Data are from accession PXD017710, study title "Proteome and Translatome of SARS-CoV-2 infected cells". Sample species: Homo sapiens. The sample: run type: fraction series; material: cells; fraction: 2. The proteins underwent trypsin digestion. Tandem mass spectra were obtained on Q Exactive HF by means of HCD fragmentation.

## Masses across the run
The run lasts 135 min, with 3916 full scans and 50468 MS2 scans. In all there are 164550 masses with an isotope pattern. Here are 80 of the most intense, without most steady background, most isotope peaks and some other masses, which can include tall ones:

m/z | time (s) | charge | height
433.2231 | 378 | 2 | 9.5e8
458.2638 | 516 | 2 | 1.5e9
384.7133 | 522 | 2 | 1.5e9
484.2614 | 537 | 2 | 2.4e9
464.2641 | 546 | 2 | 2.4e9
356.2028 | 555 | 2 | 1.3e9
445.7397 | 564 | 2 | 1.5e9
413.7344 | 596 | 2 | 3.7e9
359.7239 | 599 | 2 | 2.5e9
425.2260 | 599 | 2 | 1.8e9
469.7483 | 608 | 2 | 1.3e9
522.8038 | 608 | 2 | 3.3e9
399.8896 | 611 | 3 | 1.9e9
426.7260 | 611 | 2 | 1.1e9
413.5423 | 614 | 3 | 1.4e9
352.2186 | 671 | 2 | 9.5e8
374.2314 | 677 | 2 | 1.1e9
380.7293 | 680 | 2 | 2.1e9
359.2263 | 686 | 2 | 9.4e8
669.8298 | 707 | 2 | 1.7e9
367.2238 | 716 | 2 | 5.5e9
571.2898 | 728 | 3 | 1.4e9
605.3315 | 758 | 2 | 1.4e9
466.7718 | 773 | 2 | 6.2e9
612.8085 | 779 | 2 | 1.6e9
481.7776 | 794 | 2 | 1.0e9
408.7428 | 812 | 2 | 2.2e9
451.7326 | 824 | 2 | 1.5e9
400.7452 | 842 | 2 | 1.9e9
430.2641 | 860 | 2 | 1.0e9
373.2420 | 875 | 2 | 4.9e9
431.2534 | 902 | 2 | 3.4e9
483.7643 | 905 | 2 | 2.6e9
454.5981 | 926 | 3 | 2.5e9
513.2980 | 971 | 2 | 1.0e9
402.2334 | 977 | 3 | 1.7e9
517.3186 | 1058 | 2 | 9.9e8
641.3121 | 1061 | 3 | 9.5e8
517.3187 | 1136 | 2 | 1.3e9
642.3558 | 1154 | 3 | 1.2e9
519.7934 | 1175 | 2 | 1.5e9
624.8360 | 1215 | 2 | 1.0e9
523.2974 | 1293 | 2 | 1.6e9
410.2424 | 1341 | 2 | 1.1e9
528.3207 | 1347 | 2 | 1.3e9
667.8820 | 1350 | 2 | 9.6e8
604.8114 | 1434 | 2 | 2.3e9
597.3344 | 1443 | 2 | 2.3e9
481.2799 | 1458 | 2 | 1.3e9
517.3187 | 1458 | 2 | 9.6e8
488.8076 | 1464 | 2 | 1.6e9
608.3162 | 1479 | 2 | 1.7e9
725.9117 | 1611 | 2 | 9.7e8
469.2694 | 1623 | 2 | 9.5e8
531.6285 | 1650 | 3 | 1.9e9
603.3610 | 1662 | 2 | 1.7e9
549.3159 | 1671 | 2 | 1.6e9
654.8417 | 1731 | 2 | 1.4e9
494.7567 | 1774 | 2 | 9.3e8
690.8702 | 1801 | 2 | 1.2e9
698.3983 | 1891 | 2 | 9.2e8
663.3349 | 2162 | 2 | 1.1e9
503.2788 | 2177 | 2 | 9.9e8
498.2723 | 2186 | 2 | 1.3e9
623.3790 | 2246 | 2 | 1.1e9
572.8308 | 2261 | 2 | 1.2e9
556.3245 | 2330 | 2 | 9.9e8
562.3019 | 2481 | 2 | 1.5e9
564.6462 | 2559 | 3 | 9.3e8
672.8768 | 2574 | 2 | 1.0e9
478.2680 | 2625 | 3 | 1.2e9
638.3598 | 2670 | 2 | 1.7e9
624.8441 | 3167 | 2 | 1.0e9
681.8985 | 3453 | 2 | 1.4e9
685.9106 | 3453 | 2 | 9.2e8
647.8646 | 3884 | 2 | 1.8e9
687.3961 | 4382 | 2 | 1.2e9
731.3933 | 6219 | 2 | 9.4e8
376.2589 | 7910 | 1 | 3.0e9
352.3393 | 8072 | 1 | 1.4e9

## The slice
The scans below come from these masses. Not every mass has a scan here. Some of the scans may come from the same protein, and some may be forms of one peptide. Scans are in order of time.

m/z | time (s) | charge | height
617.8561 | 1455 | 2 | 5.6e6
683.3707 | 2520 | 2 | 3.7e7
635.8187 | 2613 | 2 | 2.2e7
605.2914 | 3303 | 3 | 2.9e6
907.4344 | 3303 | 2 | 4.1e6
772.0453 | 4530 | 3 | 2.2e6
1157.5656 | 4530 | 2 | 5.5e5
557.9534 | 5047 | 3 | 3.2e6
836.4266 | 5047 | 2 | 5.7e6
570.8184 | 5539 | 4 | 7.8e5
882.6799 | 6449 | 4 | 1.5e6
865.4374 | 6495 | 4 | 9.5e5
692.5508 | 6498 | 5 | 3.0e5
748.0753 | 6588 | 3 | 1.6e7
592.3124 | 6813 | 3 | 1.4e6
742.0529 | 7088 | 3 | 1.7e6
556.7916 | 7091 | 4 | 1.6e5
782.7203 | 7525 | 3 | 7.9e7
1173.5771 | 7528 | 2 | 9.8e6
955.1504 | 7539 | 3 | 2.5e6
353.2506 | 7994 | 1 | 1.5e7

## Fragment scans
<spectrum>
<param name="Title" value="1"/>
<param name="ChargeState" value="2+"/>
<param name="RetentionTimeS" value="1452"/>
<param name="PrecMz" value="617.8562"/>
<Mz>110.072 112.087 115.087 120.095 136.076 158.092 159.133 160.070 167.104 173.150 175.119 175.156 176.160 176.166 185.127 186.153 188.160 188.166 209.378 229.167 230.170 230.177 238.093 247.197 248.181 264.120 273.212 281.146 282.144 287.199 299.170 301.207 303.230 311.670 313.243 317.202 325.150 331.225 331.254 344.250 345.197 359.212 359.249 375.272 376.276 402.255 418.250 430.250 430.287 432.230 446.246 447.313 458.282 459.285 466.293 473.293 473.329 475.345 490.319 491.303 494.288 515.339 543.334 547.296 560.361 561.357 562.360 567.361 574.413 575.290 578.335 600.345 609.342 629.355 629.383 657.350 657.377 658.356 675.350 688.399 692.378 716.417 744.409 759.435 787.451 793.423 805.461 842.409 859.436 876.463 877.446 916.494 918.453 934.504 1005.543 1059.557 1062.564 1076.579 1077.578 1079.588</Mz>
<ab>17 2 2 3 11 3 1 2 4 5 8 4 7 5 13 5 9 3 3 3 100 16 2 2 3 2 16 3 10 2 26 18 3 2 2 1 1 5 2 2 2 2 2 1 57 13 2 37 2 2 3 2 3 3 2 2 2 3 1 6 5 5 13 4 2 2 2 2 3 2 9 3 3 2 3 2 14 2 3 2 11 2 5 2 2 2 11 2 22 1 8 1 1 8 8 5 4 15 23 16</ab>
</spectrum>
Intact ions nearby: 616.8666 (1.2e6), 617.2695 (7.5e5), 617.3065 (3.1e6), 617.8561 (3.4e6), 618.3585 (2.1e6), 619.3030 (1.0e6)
Assigned peaks:
| m/z | ion |
|---|---|
| 376.276 | y1 |
| 491.303 | y2 |
| 578.335 | y3 |
| 692.378 | y4 |
| 805.461 | y5 |
| 934.504 | y6 |
| 301.207 | b1 |
| 430.250 | b2 |
| 543.334 | b3 |
| 657.377 | b4 |
| 744.409 | b5 |
| 859.436 | b6 |
| 359.249 | y1-NH3 |
| 473.293 | y2-H2O |
| 675.350 | y4-NH3 |
| 787.451 | y5-H2O |
| 916.494 | y6-H2O |
| 842.409 | b6-NH3 |
| 273.212 | a1 |
| 402.255 | a2 |
| 515.339 | a3 |
| 629.383 | a4 |
| 716.417 | a5 |
| 609.342 | p-NH3++ |
| 230.170 | cleaved tag |
First choice: [TMT6plex]-AELNSDK[TMT6plex]
Probability: 99%
Other contenders: none
Protein: AP-1 complex subunit beta-1 (AP1B1, Q10567)

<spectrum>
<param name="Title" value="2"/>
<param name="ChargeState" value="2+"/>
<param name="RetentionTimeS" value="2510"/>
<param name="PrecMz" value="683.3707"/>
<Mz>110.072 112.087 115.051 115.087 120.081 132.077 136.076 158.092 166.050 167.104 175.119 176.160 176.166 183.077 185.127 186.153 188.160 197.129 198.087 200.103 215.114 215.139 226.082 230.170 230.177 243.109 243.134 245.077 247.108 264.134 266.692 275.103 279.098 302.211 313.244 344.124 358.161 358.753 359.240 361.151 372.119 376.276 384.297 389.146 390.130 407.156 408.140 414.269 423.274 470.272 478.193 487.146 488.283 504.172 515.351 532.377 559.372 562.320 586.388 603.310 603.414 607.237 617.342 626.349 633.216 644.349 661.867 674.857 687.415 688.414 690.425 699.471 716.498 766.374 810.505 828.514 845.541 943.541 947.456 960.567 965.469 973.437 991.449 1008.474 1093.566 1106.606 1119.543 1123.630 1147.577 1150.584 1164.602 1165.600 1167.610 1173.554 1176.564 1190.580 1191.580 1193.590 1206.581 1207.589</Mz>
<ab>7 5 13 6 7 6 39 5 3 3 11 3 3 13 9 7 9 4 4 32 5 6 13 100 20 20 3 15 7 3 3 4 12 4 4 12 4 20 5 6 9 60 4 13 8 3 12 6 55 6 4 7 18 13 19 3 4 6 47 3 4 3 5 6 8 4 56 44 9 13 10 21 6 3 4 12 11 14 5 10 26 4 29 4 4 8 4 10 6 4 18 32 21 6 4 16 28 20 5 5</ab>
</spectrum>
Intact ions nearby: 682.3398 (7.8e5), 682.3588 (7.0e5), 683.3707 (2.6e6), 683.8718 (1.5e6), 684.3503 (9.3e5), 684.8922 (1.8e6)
Assigned peaks: none made
First choice: no confident match

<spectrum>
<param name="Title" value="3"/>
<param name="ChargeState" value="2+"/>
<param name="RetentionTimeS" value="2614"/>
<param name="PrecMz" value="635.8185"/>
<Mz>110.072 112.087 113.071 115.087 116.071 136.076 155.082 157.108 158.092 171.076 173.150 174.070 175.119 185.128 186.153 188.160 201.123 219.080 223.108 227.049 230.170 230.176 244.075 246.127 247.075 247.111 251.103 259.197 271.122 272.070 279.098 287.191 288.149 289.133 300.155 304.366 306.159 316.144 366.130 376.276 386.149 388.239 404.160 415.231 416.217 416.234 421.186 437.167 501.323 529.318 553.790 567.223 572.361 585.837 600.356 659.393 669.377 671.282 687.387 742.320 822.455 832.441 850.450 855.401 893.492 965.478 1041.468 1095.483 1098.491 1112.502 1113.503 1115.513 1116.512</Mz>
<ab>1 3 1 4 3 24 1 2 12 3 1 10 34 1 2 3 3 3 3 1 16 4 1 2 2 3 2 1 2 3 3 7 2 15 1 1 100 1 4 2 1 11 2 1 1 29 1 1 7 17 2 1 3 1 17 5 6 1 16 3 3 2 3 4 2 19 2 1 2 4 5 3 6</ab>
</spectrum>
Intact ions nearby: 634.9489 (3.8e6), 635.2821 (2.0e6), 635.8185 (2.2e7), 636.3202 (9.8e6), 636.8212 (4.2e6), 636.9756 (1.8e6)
Assigned peaks:
| m/z | ion |
|---|---|
| 175.119 | y1 |
| 306.159 | y2 |
| 421.186 | y3 |
| 671.282 | y5 |
| 742.320 | y6 |
| 855.401 | y7 |
| 287.191 | b1 |
| 416.234 | b2 |
| 529.318 | b3 |
| 600.356 | b4 |
| 687.387 | b5 |
| 850.450 | b6 |
| 965.478 | b7 |
| 157.108 | y1-H2O |
| 158.092 | y1-NH3 |
| 288.149 | y2-H2O |
| 289.133 | y2-NH3 |
| 404.160 | y3-NH3 |
| 567.223 | y4-NH3 |
| 669.377 | b5-H2O |
| 832.441 | b6-H2O |
| 259.197 | a1 |
| 388.239 | a2 |
| 501.323 | a3 |
| 572.361 | a4 |
| 659.393 | a5 |
| 822.455 | a6 |
| 185.128 | int LA |
| 219.080 | int DM-CO |
| 223.108 | int SY-CO |
| 247.075 | int DM |
| 251.103 | int SY |
| 279.098 | int YD |
| 366.130 | int SYD |
| 437.167 | int ASYD |
| 112.087 | imm R-NH3 |
| 136.076 | imm Y |
| 230.170 | cleaved tag |
First choice: [TMT6plex]-GELASYDMR
Probability: 99%
Other contenders: none
Protein: Isocitrate dehydrogenase [NAD] subunit beta, mitochondrial (IDH3B, O43837)

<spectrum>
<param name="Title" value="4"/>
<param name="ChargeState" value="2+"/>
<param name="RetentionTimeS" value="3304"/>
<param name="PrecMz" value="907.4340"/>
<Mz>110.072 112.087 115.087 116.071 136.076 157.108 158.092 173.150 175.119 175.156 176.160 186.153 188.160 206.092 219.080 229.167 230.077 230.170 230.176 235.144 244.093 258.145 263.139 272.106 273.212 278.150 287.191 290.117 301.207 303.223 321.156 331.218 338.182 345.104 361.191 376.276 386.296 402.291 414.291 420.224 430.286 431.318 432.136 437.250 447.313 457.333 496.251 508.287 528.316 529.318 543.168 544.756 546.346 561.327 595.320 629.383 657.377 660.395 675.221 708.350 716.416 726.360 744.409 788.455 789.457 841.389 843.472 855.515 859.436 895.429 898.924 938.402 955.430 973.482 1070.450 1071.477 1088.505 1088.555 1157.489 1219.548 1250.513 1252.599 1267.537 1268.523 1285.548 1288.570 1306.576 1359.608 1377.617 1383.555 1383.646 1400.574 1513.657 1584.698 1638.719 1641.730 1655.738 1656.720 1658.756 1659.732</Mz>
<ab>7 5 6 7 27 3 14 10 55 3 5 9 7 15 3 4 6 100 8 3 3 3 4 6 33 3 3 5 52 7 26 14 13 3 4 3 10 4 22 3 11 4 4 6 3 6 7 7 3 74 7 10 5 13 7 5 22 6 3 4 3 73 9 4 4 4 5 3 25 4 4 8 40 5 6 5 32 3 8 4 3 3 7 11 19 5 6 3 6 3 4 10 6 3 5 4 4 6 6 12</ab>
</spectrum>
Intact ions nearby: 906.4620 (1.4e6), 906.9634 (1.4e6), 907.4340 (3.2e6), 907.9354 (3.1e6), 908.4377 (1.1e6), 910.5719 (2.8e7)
Assigned peaks:
| m/z | ion |
|---|---|
| 175.119 | y1 |
| 338.182 | y2 |
| 437.250 | y3 |
| 508.287 | y4 |
| 595.320 | y5 |
| 726.360 | y6 |
| 841.389 | y7 |
| 955.430 | y8 |
| 1070.450 | y9 |
| 1157.489 | y10 |
| 1285.548 | y11 |
| 1400.574 | y12 |
| 1513.657 | y13 |
| 301.207 | b1 |
| 414.291 | b2 |
| 529.318 | b3 |
| 657.377 | b4 |
| 744.409 | b5 |
| 859.436 | b6 |
| 973.482 | b7 |
| 1088.505 | b8 |
| 1219.548 | b9 |
| 1306.576 | b10 |
| 1377.617 | b11 |
| 157.108 | y1-H2O |
| 158.092 | y1-NH3 |
| 321.156 | y2-NH3 |
| 420.224 | y3-NH3 |
| 708.350 | y6-H2O |
| 938.402 | y8-NH3 |
| 1267.537 | y11-H2O |
| 1268.523 | y11-NH3 |
| 1383.555 | y12-NH3 |
| 1071.477 | b8-NH3 |
| 1288.570 | b10-H2O |
| 1359.608 | b11-H2O |
| 273.212 | a1 |
| 386.296 | a2 |
| 629.383 | a4 |
| 716.416 | a5 |
| 898.924 | p-NH3++ |
| 219.080 | int MS |
| 230.077 | int DN |
| 235.144 | int VY-CO |
| 244.093 | int DQ |
| 258.145 | int SAV |
| 263.139 | int VY |
| 272.106 | int MSA-H2O |
| 290.117 | int MSA |
| 345.104 | int DND |
| 432.136 | int SDND |
| 112.087 | imm R-NH3 |
| 136.076 | imm Y |
| 230.170 | cleaved tag |
First choice: [TMT6plex]-ALDQSDNDMSAVYR
Probability: 99%
Other contenders: none
Protein: Cytokine-like nuclear factor N-PAC (GLYR1, Q49A26)

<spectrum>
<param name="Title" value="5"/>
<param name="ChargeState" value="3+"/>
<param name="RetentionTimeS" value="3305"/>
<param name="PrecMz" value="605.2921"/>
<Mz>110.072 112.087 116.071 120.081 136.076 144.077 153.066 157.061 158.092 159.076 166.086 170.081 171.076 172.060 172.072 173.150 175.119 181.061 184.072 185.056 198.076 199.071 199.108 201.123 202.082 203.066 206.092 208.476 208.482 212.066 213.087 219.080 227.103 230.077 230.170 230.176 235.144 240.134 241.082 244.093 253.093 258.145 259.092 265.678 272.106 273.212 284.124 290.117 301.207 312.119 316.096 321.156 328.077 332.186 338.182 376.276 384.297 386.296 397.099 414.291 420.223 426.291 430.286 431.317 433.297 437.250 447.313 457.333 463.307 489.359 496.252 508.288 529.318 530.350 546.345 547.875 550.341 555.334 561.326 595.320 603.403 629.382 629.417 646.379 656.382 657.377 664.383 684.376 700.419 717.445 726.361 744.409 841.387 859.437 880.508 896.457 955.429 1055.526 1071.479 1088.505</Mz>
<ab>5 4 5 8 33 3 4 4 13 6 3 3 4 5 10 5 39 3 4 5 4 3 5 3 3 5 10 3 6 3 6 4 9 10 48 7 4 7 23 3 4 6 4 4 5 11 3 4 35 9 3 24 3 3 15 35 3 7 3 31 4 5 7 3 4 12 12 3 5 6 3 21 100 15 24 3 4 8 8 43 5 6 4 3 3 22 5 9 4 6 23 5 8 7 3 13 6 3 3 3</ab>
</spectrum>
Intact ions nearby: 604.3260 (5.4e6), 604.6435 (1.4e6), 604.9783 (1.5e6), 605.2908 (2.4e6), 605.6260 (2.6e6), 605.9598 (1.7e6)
Same neutral mass as scan 4, at another charge and at about the same time. Shared peaks include scan 4's y1, y2, y3, y4, y5, y6, y7 and y8.
Assigned peaks:
| m/z | ion |
|---|---|
| 175.119 | y1 |
| 338.182 | y2 |
| 437.250 | y3 |
| 508.288 | y4 |
| 595.320 | y5 |
| 726.361 | y6 |
| 841.387 | y7 |
| 955.429 | y8 |
| 301.207 | b1 |
| 414.291 | b2 |
| 529.318 | b3 |
| 657.377 | b4 |
| 744.409 | b5 |
| 859.437 | b6 |
| 1088.505 | b8 |
| 158.092 | y1-NH3 |
| 321.156 | y2-NH3 |
| 420.223 | y3-NH3 |
| 1071.479 | b8-NH3 |
| 273.212 | a1 |
| 386.296 | a2 |
| 629.382 | a4 |
| 159.076 | int SA |
| 185.056 | int SD-H2O |
| 202.082 | int DN-CO |
| 203.066 | int SD |
| 219.080 | int MS |
| 230.077 | int DN |
| 240.134 | int SAV-H2O |
| 244.093 | int DQ |
| 258.145 | int SAV |
| 272.106 | int MSA-H2O |
| 290.117 | int MSA |
| 112.087 | imm R-NH3 |
| 136.076 | imm Y |
| 230.170 | cleaved tag |
First choice: [TMT6plex]-ALDQSDNDMSAVYR
Probability: 99%
Other contenders: none
Protein: Cytokine-like nuclear factor N-PAC (GLYR1, Q49A26)

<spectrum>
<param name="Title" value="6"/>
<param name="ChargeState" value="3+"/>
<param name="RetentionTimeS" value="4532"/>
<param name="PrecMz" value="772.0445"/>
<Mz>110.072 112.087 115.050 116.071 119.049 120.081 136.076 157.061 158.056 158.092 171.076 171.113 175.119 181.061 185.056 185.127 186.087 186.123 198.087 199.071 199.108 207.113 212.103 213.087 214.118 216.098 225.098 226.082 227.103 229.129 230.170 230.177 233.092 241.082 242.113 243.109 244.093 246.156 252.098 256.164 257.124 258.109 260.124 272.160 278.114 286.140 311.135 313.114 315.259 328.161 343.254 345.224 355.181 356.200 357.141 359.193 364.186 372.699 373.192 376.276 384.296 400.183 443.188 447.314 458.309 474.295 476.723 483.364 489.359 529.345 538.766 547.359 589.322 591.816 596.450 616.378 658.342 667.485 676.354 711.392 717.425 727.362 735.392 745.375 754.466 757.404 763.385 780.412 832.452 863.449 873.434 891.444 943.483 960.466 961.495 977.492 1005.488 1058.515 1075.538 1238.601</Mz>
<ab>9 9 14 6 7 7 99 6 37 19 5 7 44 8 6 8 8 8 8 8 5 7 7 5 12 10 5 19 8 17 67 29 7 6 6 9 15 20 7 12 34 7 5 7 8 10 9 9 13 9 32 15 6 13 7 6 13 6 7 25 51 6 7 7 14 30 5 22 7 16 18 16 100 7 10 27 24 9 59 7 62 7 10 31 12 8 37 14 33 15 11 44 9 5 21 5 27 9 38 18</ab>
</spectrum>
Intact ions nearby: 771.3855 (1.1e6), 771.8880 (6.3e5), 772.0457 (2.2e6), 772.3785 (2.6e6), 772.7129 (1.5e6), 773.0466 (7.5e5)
Assigned peaks:
| m/z | ion |
|---|---|
| 175.119 | y1 |
| 246.156 | y2 |
| 345.224 | y3 |
| 458.309 | y4 |
| 529.345 | y5 |
| 616.378 | y6 |
| 717.425 | y7 |
| 832.452 | y8 |
| 961.495 | y9 |
| 1075.538 | y10 |
| 1238.601 | y11 |
| 343.254 | b1 |
| 474.295 | b2 |
| 589.322 | b3 |
| 676.354 | b4 |
| 763.385 | b5 |
| 891.444 | b6 |
| 1005.488 | b7 |
| 158.092 | y1-NH3 |
| 229.129 | y2-NH3 |
| 943.483 | y9-H2O |
| 658.342 | b4-H2O |
| 745.375 | b5-H2O |
| 873.434 | b6-H2O |
| 1058.515 | b8-H2O |
| 315.259 | a1 |
| 735.392 | a5 |
| 863.449 | a6 |
| 977.492 | a7 |
| 171.113 | int VA |
| 185.127 | int AL |
| 186.087 | int NA |
| 198.087 | int SQ-H2O |
| 216.098 | int SQ |
| 226.082 | int NE-H2O |
| 242.113 | int TSA-H2O |
| 243.109 | int QN |
| 244.093 | int NE |
| 260.124 | int TSA |
| 272.160 | int SAL |
| 278.114 | int YN |
| 112.087 | imm R-NH3 |
| 136.076 | imm Y |
| 230.170 | cleaved tag |
First choice: [TMT6plex]-IMDSSQNAYNEDTSALVAR
Probability: 99%
Other contenders: none
Protein: DNA replication complex GINS protein PSF3 (GINS3, Q9BRX5)

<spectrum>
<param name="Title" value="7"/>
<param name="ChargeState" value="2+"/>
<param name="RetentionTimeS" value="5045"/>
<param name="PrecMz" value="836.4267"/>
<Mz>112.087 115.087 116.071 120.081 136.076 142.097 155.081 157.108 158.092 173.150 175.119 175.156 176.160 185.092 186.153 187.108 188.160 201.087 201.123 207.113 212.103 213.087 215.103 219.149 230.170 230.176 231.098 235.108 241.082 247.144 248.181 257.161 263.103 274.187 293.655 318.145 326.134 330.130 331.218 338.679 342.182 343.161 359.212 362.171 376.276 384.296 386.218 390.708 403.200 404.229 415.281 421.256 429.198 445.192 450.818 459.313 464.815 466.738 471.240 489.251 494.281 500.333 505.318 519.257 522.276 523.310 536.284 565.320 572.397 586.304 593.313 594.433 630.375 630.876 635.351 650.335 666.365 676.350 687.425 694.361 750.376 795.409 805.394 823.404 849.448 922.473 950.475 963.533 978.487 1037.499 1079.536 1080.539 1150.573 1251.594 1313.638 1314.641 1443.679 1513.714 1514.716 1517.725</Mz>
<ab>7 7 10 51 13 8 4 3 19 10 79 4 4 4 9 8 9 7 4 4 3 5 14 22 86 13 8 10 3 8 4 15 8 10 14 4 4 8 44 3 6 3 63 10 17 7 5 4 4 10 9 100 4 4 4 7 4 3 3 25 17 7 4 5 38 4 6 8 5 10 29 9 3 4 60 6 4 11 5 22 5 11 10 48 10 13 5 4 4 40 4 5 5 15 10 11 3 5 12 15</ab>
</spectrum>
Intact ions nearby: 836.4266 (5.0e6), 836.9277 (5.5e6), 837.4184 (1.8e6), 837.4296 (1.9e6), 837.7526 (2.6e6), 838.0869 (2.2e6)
Assigned peaks:
| m/z | ion |
|---|---|
| 175.119 | y1 |
| 274.187 | y2 |
| 421.256 | y3 |
| 536.284 | y4 |
| 635.351 | y5 |
| 750.376 | y6 |
| 849.448 | y7 |
| 978.487 | y8 |
| 1079.536 | y9 |
| 1150.573 | y10 |
| 1313.638 | y11 |
| 359.212 | b1 |
| 522.276 | b2 |
| 593.313 | b3 |
| 694.361 | b4 |
| 823.404 | b5 |
| 922.473 | b6 |
| 1037.499 | b7 |
| 1251.594 | b9 |
| 157.108 | y1-H2O |
| 158.092 | y1-NH3 |
| 257.161 | y2-NH3 |
| 404.229 | y3-NH3 |
| 519.257 | y4-NH3 |
| 676.350 | b4-H2O |
| 805.394 | b5-H2O |
| 331.218 | a1 |
| 494.281 | a2 |
| 565.320 | a3 |
| 666.365 | a4 |
| 795.409 | a5 |
| 187.108 | int VD-CO |
| 207.113 | int YA-CO |
| 213.087 | int TE-H2O |
| 215.103 | int VD |
| 219.149 | int FV-CO |
| 231.098 | int TE |
| 235.108 | int YA |
| 247.144 | int FV |
| 263.103 | int DF |
| 330.130 | int DVD |
| 362.171 | int VDF |
| 429.198 | int VDVD |
| 445.192 | int TEVD |
| 112.087 | imm R-NH3 |
| 120.081 | imm F |
| 136.076 | imm Y |
| 230.170 | cleaved tag |
| 1080.539 | y9 isotope |
| 1314.641 | y11 isotope |
First choice: [TMT6plex]-EYATEVDVDFVR
Probability: 99%
Other contenders: none
Protein: AP-1 complex subunit beta-1 (AP1B1, Q10567) (or a close relative)

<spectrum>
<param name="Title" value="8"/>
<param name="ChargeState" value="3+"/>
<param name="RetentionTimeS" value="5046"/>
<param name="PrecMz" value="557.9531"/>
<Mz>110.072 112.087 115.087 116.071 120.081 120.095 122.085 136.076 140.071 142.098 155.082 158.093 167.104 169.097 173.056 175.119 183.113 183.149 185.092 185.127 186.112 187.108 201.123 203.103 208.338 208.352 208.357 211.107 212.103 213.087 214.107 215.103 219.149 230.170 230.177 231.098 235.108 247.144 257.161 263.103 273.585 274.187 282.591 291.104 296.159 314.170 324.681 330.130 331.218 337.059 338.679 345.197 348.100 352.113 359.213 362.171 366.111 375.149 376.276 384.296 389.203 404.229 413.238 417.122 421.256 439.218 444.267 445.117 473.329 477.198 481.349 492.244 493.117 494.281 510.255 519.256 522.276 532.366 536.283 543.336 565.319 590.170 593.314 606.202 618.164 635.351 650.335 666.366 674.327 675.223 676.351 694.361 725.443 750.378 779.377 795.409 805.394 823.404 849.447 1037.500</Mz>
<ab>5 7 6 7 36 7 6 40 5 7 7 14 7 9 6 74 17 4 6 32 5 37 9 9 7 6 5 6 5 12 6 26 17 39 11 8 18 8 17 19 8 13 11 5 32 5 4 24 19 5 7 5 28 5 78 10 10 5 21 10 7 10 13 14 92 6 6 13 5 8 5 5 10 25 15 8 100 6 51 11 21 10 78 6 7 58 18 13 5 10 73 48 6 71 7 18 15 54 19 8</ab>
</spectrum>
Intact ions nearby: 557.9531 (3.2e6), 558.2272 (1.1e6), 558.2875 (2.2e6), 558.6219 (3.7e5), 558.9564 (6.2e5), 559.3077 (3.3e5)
The same neutral mass as scan 7, in a different charge state and at about the same time. Shared peaks include that scan's b7, y1, y2, y3, y4, y5, y6 and y7.
Assigned peaks:
| m/z | ion |
|---|---|
| 175.119 | y1 |
| 274.187 | y2 |
| 421.256 | y3 |
| 536.283 | y4 |
| 635.351 | y5 |
| 750.378 | y6 |
| 849.447 | y7 |
| 359.213 | b1 |
| 522.276 | b2 |
| 593.314 | b3 |
| 694.361 | b4 |
| 823.404 | b5 |
| 1037.500 | b7 |
| 158.093 | y1-NH3 |
| 257.161 | y2-NH3 |
| 404.229 | y3-NH3 |
| 519.256 | y4-NH3 |
| 676.351 | b4-H2O |
| 805.394 | b5-H2O |
| 331.218 | a1 |
| 494.281 | a2 |
| 565.319 | a3 |
| 666.366 | a4 |
| 795.409 | a5 |
| 187.108 | int VD-CO |
| 203.103 | int TE-CO |
| 213.087 | int TE-H2O |
| 215.103 | int VD |
| 219.149 | int FV-CO |
| 231.098 | int TE |
| 235.108 | int YA |
| 247.144 | int FV |
| 263.103 | int DF |
| 314.170 | int VDV |
| 330.130 | int DVD |
| 362.171 | int VDF |
| 477.198 | int DVDF |
| 112.087 | imm R-NH3 |
| 120.081 | imm F |
| 136.076 | imm Y |
| 230.170 | cleaved tag |
First choice: [TMT6plex]-EYATEVDVDFVR
Probability: 99%
Other contenders: none
Protein: AP-1 complex subunit beta-1 (AP1B1, Q10567) (or a close relative)

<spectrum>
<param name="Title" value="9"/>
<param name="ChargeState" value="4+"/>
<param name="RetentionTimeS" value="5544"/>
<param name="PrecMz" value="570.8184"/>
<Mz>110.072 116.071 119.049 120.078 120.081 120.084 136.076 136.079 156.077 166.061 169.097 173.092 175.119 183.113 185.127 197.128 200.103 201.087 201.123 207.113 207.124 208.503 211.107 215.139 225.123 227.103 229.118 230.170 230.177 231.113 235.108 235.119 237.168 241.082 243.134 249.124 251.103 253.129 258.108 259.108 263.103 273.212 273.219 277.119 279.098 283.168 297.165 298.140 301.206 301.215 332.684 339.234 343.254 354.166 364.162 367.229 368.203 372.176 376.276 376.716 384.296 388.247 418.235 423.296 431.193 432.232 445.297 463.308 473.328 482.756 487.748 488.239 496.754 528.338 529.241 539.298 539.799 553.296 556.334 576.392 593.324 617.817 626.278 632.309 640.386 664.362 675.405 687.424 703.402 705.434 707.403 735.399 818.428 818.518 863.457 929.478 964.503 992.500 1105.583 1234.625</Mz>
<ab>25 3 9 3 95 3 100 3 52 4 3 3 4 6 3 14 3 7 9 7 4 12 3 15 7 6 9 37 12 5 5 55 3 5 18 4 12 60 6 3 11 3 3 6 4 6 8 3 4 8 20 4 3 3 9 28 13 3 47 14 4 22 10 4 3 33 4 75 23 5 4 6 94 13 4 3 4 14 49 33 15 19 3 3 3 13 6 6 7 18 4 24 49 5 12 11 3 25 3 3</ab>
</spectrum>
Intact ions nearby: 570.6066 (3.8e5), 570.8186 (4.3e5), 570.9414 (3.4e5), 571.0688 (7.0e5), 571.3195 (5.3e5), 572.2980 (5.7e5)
Assigned peaks:
| m/z | ion |
|---|---|
| 376.276 | y1 |
| 463.308 | y2 |
| 576.392 | y3 |
| 705.434 | y4 |
| 818.518 | y5 |
| 367.229 | b1 |
| 593.324 | b3 |
| 297.165 | b3++ |
| 664.362 | b4 |
| 332.684 | b4++ |
| 735.399 | b5 |
| 368.203 | b5++ |
| 863.457 | b6 |
| 432.232 | b6++ |
| 992.500 | b7 |
| 496.754 | b7++ |
| 1105.583 | b8 |
| 553.296 | b8++ |
| 1234.625 | b9 |
| 617.817 | b9++ |
| 445.297 | y2-H2O |
| 687.424 | y4-H2O |
| 487.748 | b7-H2O++ |
| 488.239 | b7-NH3++ |
| 339.234 | a1 |
| 707.403 | a5 |
| 964.503 | a7 |
| 298.140 | int PEA |
| 354.166 | int EIE-H2O |
| 372.176 | int EIE |
| 626.278 | int PEAAQE |
| 110.072 | imm H |
| 230.170 | cleaved tag |
First choice: [TMT6plex]-HPEAAQEIEVELELSK[TMT6plex]
Probability: 99%
Other contenders: none
Protein: KIF-binding protein (KIFBP, Q96EK5)

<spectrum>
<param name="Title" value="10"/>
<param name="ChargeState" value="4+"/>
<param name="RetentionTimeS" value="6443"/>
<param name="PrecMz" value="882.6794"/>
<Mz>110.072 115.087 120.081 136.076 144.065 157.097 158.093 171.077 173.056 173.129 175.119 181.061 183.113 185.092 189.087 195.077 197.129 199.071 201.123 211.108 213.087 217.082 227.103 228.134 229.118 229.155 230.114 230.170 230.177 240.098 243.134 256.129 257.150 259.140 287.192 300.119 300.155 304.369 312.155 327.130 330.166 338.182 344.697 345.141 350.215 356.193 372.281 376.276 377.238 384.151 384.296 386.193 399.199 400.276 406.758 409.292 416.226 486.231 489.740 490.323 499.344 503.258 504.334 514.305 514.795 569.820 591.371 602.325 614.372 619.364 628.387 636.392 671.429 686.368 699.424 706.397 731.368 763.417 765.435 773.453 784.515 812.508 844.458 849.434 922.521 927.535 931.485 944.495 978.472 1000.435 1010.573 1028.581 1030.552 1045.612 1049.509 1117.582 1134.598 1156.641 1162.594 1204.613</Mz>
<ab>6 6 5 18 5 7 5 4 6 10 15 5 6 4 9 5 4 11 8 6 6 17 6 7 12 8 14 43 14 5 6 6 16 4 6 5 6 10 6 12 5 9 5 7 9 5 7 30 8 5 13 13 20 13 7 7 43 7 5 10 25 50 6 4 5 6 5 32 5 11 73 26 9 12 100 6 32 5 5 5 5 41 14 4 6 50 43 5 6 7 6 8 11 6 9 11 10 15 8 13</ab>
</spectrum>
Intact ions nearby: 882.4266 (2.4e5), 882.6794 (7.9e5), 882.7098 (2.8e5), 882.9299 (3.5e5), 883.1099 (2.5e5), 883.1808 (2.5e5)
Assigned peaks:
| m/z | ion |
|---|---|
| 175.119 | y1 |
| 416.226 | y4 |
| 503.258 | y5 |
| 602.325 | y6 |
| 731.368 | y7 |
| 844.458 | y8 |
| 931.485 | y9 |
| 1030.552 | y10 |
| 1117.582 | y11 |
| 1204.613 | y12 |
| 287.192 | b1 |
| 400.276 | b2 |
| 499.344 | b3 |
| 628.387 | b4 |
| 699.424 | b5 |
| 812.508 | b6 |
| 927.535 | b7 |
| 1028.581 | b8 |
| 1156.641 | b9 |
| 158.093 | y1-NH3 |
| 399.199 | y4-NH3 |
| 486.231 | y5-NH3 |
| 1010.573 | b8-H2O |
| 372.281 | a2 |
| 671.429 | a5 |
| 784.515 | a6 |
| 157.097 | int SP-CO |
| 171.077 | int TS-H2O |
| 173.056 | int DG |
| 173.129 | int SL-CO |
| 183.113 | int SL-H2O |
| 185.092 | int SP |
| 189.087 | int TS |
| 199.071 | int DT-H2O |
| 201.123 | int SL |
| 211.108 | int VE-H2O |
| 217.082 | int DT |
| 228.134 | int QV |
| 229.118 | int VE |
| 230.114 | int TQ |
| 243.134 | int LE |
| 300.155 | int VEA |
| 312.155 | int IDT-H2O |
| 327.130 | int DTQ-H2O |
| 330.166 | int IDT |
| 345.141 | int DTQ |
| 230.170 | cleaved tag |
First choice: [TMT6plex]-GLVEAIDTQVDGTGADTM[Oxidation]SDTSSVSLEVSPGSR isolated at M+1
Probability: 99%
Other contenders: none
Protein: Testis-expressed protein 264 (TEX264, Q9Y6I9)

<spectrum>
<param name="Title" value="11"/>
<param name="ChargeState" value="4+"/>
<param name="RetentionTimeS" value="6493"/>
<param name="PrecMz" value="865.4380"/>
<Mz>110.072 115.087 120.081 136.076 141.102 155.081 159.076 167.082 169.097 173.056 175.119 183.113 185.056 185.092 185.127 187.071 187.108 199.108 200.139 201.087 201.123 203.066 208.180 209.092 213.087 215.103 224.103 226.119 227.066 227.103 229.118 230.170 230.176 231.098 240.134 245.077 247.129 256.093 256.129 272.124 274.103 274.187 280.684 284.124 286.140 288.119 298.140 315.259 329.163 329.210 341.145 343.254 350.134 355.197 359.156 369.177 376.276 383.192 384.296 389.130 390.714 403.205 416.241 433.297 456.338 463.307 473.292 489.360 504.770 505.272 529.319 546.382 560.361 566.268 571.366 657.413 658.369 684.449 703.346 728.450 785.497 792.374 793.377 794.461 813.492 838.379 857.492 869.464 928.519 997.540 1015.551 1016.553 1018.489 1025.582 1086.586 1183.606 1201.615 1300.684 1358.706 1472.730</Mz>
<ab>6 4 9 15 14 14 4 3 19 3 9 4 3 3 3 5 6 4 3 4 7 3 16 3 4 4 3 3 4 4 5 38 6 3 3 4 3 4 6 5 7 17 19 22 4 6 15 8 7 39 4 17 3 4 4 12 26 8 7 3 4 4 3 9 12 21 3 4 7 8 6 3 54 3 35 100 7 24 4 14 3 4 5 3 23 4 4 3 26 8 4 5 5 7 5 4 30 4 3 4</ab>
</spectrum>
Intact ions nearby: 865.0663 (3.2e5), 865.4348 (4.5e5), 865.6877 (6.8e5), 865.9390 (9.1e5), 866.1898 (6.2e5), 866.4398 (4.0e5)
Assigned peaks:
| m/z | ion |
|---|---|
| 376.276 | y1 |
| 463.307 | y2 |
| 560.361 | y3 |
| 280.684 | y3++ |
| 657.413 | y4 |
| 329.210 | y4++ |
| 728.450 | y5 |
| 857.492 | y6 |
| 1025.582 | y8 |
| 343.254 | b1 |
| 456.338 | b2 |
| 571.366 | b3 |
| 684.449 | b4 |
| 813.492 | b5 |
| 928.519 | b6 |
| 1015.551 | b7 |
| 1086.586 | b8 |
| 1201.615 | b9 |
| 1300.684 | b10 |
| 1472.730 | b12 |
| 997.540 | b7-H2O |
| 1183.606 | b9-H2O |
| 315.259 | a1 |
| 785.497 | a5 |
| 141.102 | int PA-CO |
| 155.081 | int PG |
| 159.076 | int SA |
| 167.082 | int SP-H2O |
| 169.097 | int PA |
| 173.056 | int GD |
| 185.056 | int DS-H2O |
| 185.092 | int SP |
| 187.071 | int AD |
| 187.108 | int DV-CO |
| 201.087 | int AE |
| 201.123 | int ID-CO |
| 203.066 | int DS |
| 215.103 | int DV |
| 226.119 | int QP |
| 227.066 | int ED-H2O |
| 229.118 | int ID |
| 245.077 | int ED |
| 256.093 | int DSA-H2O |
| 256.129 | int SPA |
| 272.124 | int DVG |
| 274.103 | int DSA |
| 284.124 | int PGE |
| 286.140 | int ADV |
| 298.140 | int PAE |
| 341.145 | int DQP |
| 369.177 | int PAEA |
| 383.192 | int PGEV |
| 389.130 | int DSAD |
| 136.076 | imm Y |
| 230.170 | cleaved tag |
| 1016.553 | b7 isotope |
First choice: [TMT6plex]-LIDLEDSADVGDQPGEVGYSGSPAEAPPSK[TMT6plex]
Probability: 99%
Other contenders: none
Protein: RalBP1-associated Eps domain-containing protein 1 (REPS1, Q96D71)

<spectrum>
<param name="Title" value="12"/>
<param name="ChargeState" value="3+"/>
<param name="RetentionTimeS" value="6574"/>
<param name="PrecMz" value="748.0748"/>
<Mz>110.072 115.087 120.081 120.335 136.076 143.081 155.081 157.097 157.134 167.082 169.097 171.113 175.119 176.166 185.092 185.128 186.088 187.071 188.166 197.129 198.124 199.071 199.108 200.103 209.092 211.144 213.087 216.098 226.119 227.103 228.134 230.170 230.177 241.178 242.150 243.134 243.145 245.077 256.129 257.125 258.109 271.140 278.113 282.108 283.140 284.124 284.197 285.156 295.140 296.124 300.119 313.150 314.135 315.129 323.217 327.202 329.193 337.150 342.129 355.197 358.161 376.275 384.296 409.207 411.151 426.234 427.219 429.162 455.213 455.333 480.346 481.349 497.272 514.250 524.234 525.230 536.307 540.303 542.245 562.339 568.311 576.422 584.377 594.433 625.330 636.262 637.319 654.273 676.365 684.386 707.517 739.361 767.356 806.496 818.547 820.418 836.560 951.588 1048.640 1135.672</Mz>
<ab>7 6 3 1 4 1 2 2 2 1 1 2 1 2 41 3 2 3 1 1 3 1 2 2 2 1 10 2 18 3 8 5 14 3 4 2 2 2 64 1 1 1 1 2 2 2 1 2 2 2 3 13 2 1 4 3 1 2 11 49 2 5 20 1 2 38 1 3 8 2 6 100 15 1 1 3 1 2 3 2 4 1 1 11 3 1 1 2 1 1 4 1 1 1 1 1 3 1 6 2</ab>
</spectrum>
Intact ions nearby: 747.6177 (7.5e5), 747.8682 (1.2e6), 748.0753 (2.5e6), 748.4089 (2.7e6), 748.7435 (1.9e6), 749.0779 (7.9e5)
Assigned peaks: none made
First choice: unknown

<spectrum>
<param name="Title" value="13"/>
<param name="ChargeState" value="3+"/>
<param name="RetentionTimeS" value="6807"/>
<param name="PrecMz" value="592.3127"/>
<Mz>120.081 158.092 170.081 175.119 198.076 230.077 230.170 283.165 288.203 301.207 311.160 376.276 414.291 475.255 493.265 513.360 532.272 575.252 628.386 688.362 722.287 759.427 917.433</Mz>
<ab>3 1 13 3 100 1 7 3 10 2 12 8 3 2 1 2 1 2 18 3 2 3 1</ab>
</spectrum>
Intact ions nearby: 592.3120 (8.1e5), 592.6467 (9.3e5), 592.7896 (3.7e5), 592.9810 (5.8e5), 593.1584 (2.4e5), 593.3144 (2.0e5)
Assigned peaks:
| m/z | ion |
|---|---|
| 175.119 | y1 |
| 288.203 | y2 |
| 532.272 | y4 |
| 688.362 | y6 |
| 917.433 | y8 |
| 301.207 | b1 |
| 414.291 | b2 |
| 513.360 | b3 |
| 628.386 | b4 |
| 759.427 | b5 |
| 158.092 | y1-NH3 |
| 230.170 | cleaved tag |
First choice: [TMT6plex]-ALVDMVNDGVEDLR
Probability: 99%
Other contenders: none
Protein: Glutathione S-transferase P (GSTP1, P09211)

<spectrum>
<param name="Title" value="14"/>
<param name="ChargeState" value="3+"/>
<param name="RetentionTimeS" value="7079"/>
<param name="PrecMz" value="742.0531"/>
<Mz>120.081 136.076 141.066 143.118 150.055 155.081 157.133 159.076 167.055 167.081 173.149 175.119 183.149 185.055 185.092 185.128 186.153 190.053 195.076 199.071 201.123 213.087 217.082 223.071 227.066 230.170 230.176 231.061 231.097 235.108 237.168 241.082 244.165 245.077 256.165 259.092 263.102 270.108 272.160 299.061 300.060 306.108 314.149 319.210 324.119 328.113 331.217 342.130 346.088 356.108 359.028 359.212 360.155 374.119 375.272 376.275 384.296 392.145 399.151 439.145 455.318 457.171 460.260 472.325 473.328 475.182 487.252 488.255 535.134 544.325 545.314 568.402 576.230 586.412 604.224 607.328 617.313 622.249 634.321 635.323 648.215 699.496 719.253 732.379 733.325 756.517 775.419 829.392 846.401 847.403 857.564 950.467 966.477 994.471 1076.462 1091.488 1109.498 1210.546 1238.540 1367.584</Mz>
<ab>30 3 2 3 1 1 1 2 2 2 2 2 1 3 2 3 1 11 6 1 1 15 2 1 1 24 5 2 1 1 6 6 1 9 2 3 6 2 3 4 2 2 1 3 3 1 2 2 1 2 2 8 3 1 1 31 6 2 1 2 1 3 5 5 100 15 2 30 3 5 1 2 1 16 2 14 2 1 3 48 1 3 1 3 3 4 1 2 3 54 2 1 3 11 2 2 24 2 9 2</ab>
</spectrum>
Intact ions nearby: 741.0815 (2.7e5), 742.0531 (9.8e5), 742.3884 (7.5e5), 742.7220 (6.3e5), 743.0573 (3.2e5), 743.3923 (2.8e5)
Assigned peaks:
| m/z | ion |
|---|---|
| 376.275 | y1 |
| 473.328 | y2 |
| 237.168 | y2++ |
| 586.412 | y3 |
| 699.496 | y4 |
| 756.517 | y5 |
| 857.564 | y6 |
| 359.212 | b1 |
| 488.255 | b2 |
| 635.323 | b3 |
| 732.379 | b4 |
| 847.403 | b5 |
| 994.471 | b6 |
| 1109.498 | b7 |
| 1238.540 | b8 |
| 1367.584 | b9 |
| 455.318 | y2-H2O |
| 568.402 | y3-H2O |
| 617.313 | b3-H2O |
| 829.392 | b5-H2O |
| 1091.488 | b7-H2O |
| 331.217 | a1 |
| 460.260 | a2 |
| 607.328 | a3 |
| 966.477 | a6 |
| 1210.546 | a8 |
| 141.066 | int TG-H2O |
| 159.076 | int TG |
| 185.092 | int PD-CO |
| 213.087 | int PD |
| 217.082 | int DE-CO |
| 227.066 | int DE-H2O |
| 231.097 | int ET |
| 235.108 | int DF-CO |
| 241.082 | int EE-H2O |
| 245.077 | int DE |
| 259.092 | int EE |
| 263.102 | int DF |
| 272.160 | int TGI |
| 356.108 | int DEE-H2O |
| 360.155 | int FPD |
| 374.119 | int DEE |
| 392.145 | int FDE |
| 475.182 | int PDFD |
| 604.224 | int PDFDE |
| 120.081 | imm F |
| 230.170 | cleaved tag |
First choice: [TMT6plex]-EEFPDFDEETGILPK[TMT6plex]
Probability: 99%
Other contenders: none
Protein: ATP-dependent RNA helicase DHX8 (DHX8, Q14562)

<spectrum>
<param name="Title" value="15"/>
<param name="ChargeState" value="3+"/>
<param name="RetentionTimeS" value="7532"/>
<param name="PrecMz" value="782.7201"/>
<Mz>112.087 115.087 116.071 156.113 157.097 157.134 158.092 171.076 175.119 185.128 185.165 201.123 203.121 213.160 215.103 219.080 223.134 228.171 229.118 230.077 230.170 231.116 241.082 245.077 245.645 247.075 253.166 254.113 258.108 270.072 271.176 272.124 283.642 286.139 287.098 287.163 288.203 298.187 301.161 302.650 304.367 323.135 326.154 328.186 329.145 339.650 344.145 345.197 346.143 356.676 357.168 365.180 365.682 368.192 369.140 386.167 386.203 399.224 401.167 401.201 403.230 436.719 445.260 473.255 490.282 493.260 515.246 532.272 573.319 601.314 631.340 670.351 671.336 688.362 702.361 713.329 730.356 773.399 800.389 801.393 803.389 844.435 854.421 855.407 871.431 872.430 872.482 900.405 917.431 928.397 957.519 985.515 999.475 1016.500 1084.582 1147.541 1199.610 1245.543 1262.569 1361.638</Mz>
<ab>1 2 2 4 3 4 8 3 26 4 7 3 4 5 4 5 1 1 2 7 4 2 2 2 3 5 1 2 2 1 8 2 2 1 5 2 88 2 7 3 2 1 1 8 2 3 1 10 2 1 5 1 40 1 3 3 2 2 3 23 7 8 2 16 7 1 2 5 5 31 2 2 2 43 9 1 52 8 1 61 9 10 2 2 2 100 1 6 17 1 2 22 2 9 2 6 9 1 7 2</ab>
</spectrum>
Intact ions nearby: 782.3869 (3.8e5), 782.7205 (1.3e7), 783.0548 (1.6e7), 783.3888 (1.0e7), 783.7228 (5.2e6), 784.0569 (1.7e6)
Relative to scan 13, this peptide measures about 571.22 Da heavier. Shared peaks include that scan's y1, y2, y4, y6 and y8. Shifted by that mass: scan 13's b1 to 872.430 (b6 here), b2 to 985.515 (b7 here), b3 to 1084.582 (b8 here), b4 to 1199.610 (b9 here).
Assigned peaks:
| m/z | ion |
|---|---|
| 175.119 | y1 |
| 288.203 | y2 |
| 403.230 | y3 |
| 532.272 | y4 |
| 631.340 | y5 |
| 688.362 | y6 |
| 803.389 | y7 |
| 917.431 | y8 |
| 1016.500 | y9 |
| 1147.541 | y10 |
| 1262.569 | y11 |
| 1361.638 | y12 |
| 345.197 | b1 |
| 473.255 | b2 |
| 601.314 | b3 |
| 730.356 | b4 |
| 801.393 | b5 |
| 872.430 | b6 |
| 985.515 | b7 |
| 1084.582 | b8 |
| 1199.610 | b9 |
| 158.092 | y1-NH3 |
| 271.176 | y2-NH3 |
| 386.203 | y3-NH3 |
| 515.246 | y4-NH3 |
| 670.351 | y6-H2O |
| 671.336 | y6-NH3 |
| 900.405 | y8-NH3 |
| 999.475 | y9-NH3 |
| 1245.543 | y11-NH3 |
| 800.389 | y15-NH3++ |
| 713.329 | b4-NH3 |
| 854.421 | b6-H2O |
| 855.407 | b6-NH3 |
| 445.260 | a2 |
| 573.319 | a3 |
| 702.361 | a4 |
| 773.399 | a5 |
| 844.435 | a6 |
| 957.519 | a7 |
| 157.097 | int GV |
| 157.134 | int AL-CO |
| 185.128 | int AL |
| 185.165 | int LV-CO |
| 201.123 | int VE-CO |
| 203.121 | int MV-CO |
| 213.160 | int LV |
| 215.103 | int VD |
| 219.080 | int DM-CO |
| 229.118 | int VE |
| 230.077 | int ND |
| 231.116 | int MV |
| 245.077 | int ED |
| 247.075 | int DM |
| 254.113 | int EAA-H2O |
| 258.108 | int QE |
| 272.124 | int EAA |
| 286.139 | int GVE |
| 287.098 | int NDG |
| 328.186 | int LVD |
| 329.145 | int QEA |
| 344.145 | int VED |
| 346.143 | int VDM |
| 386.167 | int QQE |
| 399.224 | int ALVD |
| 401.167 | int DGVE |
| 112.087 | imm R-NH3 |
| 230.170 | cleaved tag |
First choice: [TMT6plex]-DQQEAALVDMVNDGVEDLR
Probability: 99%
Other contenders: none
Protein: Glutathione S-transferase P (GSTP1, P09211)

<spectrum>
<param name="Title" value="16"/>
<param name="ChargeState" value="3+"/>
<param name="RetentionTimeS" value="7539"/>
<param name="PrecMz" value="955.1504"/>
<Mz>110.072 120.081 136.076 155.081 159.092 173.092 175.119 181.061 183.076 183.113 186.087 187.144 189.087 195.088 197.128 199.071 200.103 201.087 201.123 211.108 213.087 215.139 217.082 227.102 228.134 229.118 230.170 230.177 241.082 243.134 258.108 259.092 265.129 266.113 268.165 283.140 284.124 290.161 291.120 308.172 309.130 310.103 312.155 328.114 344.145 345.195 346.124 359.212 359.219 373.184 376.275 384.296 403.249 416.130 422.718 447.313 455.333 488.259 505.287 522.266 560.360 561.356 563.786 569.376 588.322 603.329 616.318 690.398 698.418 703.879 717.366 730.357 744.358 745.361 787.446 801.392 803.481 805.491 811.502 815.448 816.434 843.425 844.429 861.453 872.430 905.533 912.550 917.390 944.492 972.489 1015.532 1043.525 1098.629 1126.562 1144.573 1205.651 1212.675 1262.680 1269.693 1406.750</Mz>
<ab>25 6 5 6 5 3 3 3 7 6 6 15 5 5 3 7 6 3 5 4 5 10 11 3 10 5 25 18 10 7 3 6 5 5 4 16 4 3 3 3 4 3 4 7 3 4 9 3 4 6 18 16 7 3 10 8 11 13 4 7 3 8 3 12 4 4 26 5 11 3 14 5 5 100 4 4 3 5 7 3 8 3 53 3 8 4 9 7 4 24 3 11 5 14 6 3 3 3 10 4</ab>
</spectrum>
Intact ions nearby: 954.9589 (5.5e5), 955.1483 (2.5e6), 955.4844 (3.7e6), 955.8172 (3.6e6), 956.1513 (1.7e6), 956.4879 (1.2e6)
Against scan 15, this peptide measures about 517.29 Da heavier. The peaks in common include scan 15's b1, b4, b5 and b6. Shifted by that mass: scan 15's y2 to 805.491 (y4 here), y6 to 1205.651 (y8 here).
Assigned peaks:
| m/z | ion |
|---|---|
| 376.275 | y1 |
| 805.491 | y4 |
| 403.249 | y4++ |
| 1205.651 | y8 |
| 603.329 | y8++ |
| 345.195 | b1 |
| 730.357 | b4 |
| 801.392 | b5 |
| 872.430 | b6 |
| 230.170 | cleaved tag |
First choice: [TMT6plex]-DQQEAALVDMVNDGVEDLRC[Carbamidomethyl]K[TMT6plex]
Probability: 90%
Other contenders: none
Protein: Glutathione S-transferase P (GSTP1, P09211)

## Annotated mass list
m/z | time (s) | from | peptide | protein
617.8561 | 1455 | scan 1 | [TMT6plex]-AELNSDK[TMT6plex] | AP1B1
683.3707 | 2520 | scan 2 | no label | -
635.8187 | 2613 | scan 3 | [TMT6plex]-GELASYDMR | IDH3B
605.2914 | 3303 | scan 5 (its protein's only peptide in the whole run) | [TMT6plex]-ALDQSDNDMSAVYR | GLYR1 (rests on one peptide)
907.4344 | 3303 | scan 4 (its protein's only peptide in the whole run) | [TMT6plex]-ALDQSDNDMSAVYR | GLYR1 (rests on one peptide)
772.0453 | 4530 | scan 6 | [TMT6plex]-IMDSSQNAYNEDTSALVAR | GINS3
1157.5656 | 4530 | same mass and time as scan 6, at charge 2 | [TMT6plex]-IMDSSQNAYNEDTSALVAR | GINS3
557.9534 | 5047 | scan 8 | [TMT6plex]-EYATEVDVDFVR | AP1B1 (or a close relative)
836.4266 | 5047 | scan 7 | [TMT6plex]-EYATEVDVDFVR | AP1B1 (or a close relative)
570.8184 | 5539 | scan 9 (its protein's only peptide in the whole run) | [TMT6plex]-HPEAAQEIEVELELSK[TMT6plex] | KIFBP (rests on one peptide)
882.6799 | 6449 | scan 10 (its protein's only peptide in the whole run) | [TMT6plex]-GLVEAIDTQVDGTGADTM[Oxidation]SDTSSVSLEVSPGSR isolated at M+1 | TEX264 (rests on one peptide)
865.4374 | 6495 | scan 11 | [TMT6plex]-LIDLEDSADVGDQPGEVGYSGSPAEAPPSK[TMT6plex] | REPS1
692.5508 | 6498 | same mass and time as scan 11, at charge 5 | [TMT6plex]-LIDLEDSADVGDQPGEVGYSGSPAEAPPSK[TMT6plex] | REPS1
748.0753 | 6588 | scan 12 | no label | -
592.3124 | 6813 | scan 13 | [TMT6plex]-ALVDMVNDGVEDLR | GSTP1
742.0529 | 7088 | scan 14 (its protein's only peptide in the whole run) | [TMT6plex]-EEFPDFDEETGILPK[TMT6plex] | DHX8 (rests on one peptide)
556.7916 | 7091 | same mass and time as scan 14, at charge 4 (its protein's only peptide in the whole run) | [TMT6plex]-EEFPDFDEETGILPK[TMT6plex] | DHX8 (rests on one peptide)
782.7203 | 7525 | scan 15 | [TMT6plex]-DQQEAALVDMVNDGVEDLR | GSTP1
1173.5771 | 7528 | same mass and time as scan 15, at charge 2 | [TMT6plex]-DQQEAALVDMVNDGVEDLR | GSTP1
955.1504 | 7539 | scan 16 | [TMT6plex]-DQQEAALVDMVNDGVEDLRC[Carbamidomethyl]K[TMT6plex] | GSTP1
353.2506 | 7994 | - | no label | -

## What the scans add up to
- Scans 1, 7 and 8: 2 peptides of AP-1 complex subunit beta-1 (AP1B1, Q10567). These scans cover residues 20-26 and 360-371 of its 949 residues. 1 of the peptides could also come from a close relative.
- Scans 13, 15 and 16: 3 peptides of Glutathione S-transferase P (GSTP1, P09211). These scans cover residues 83-103 of its 210 residues.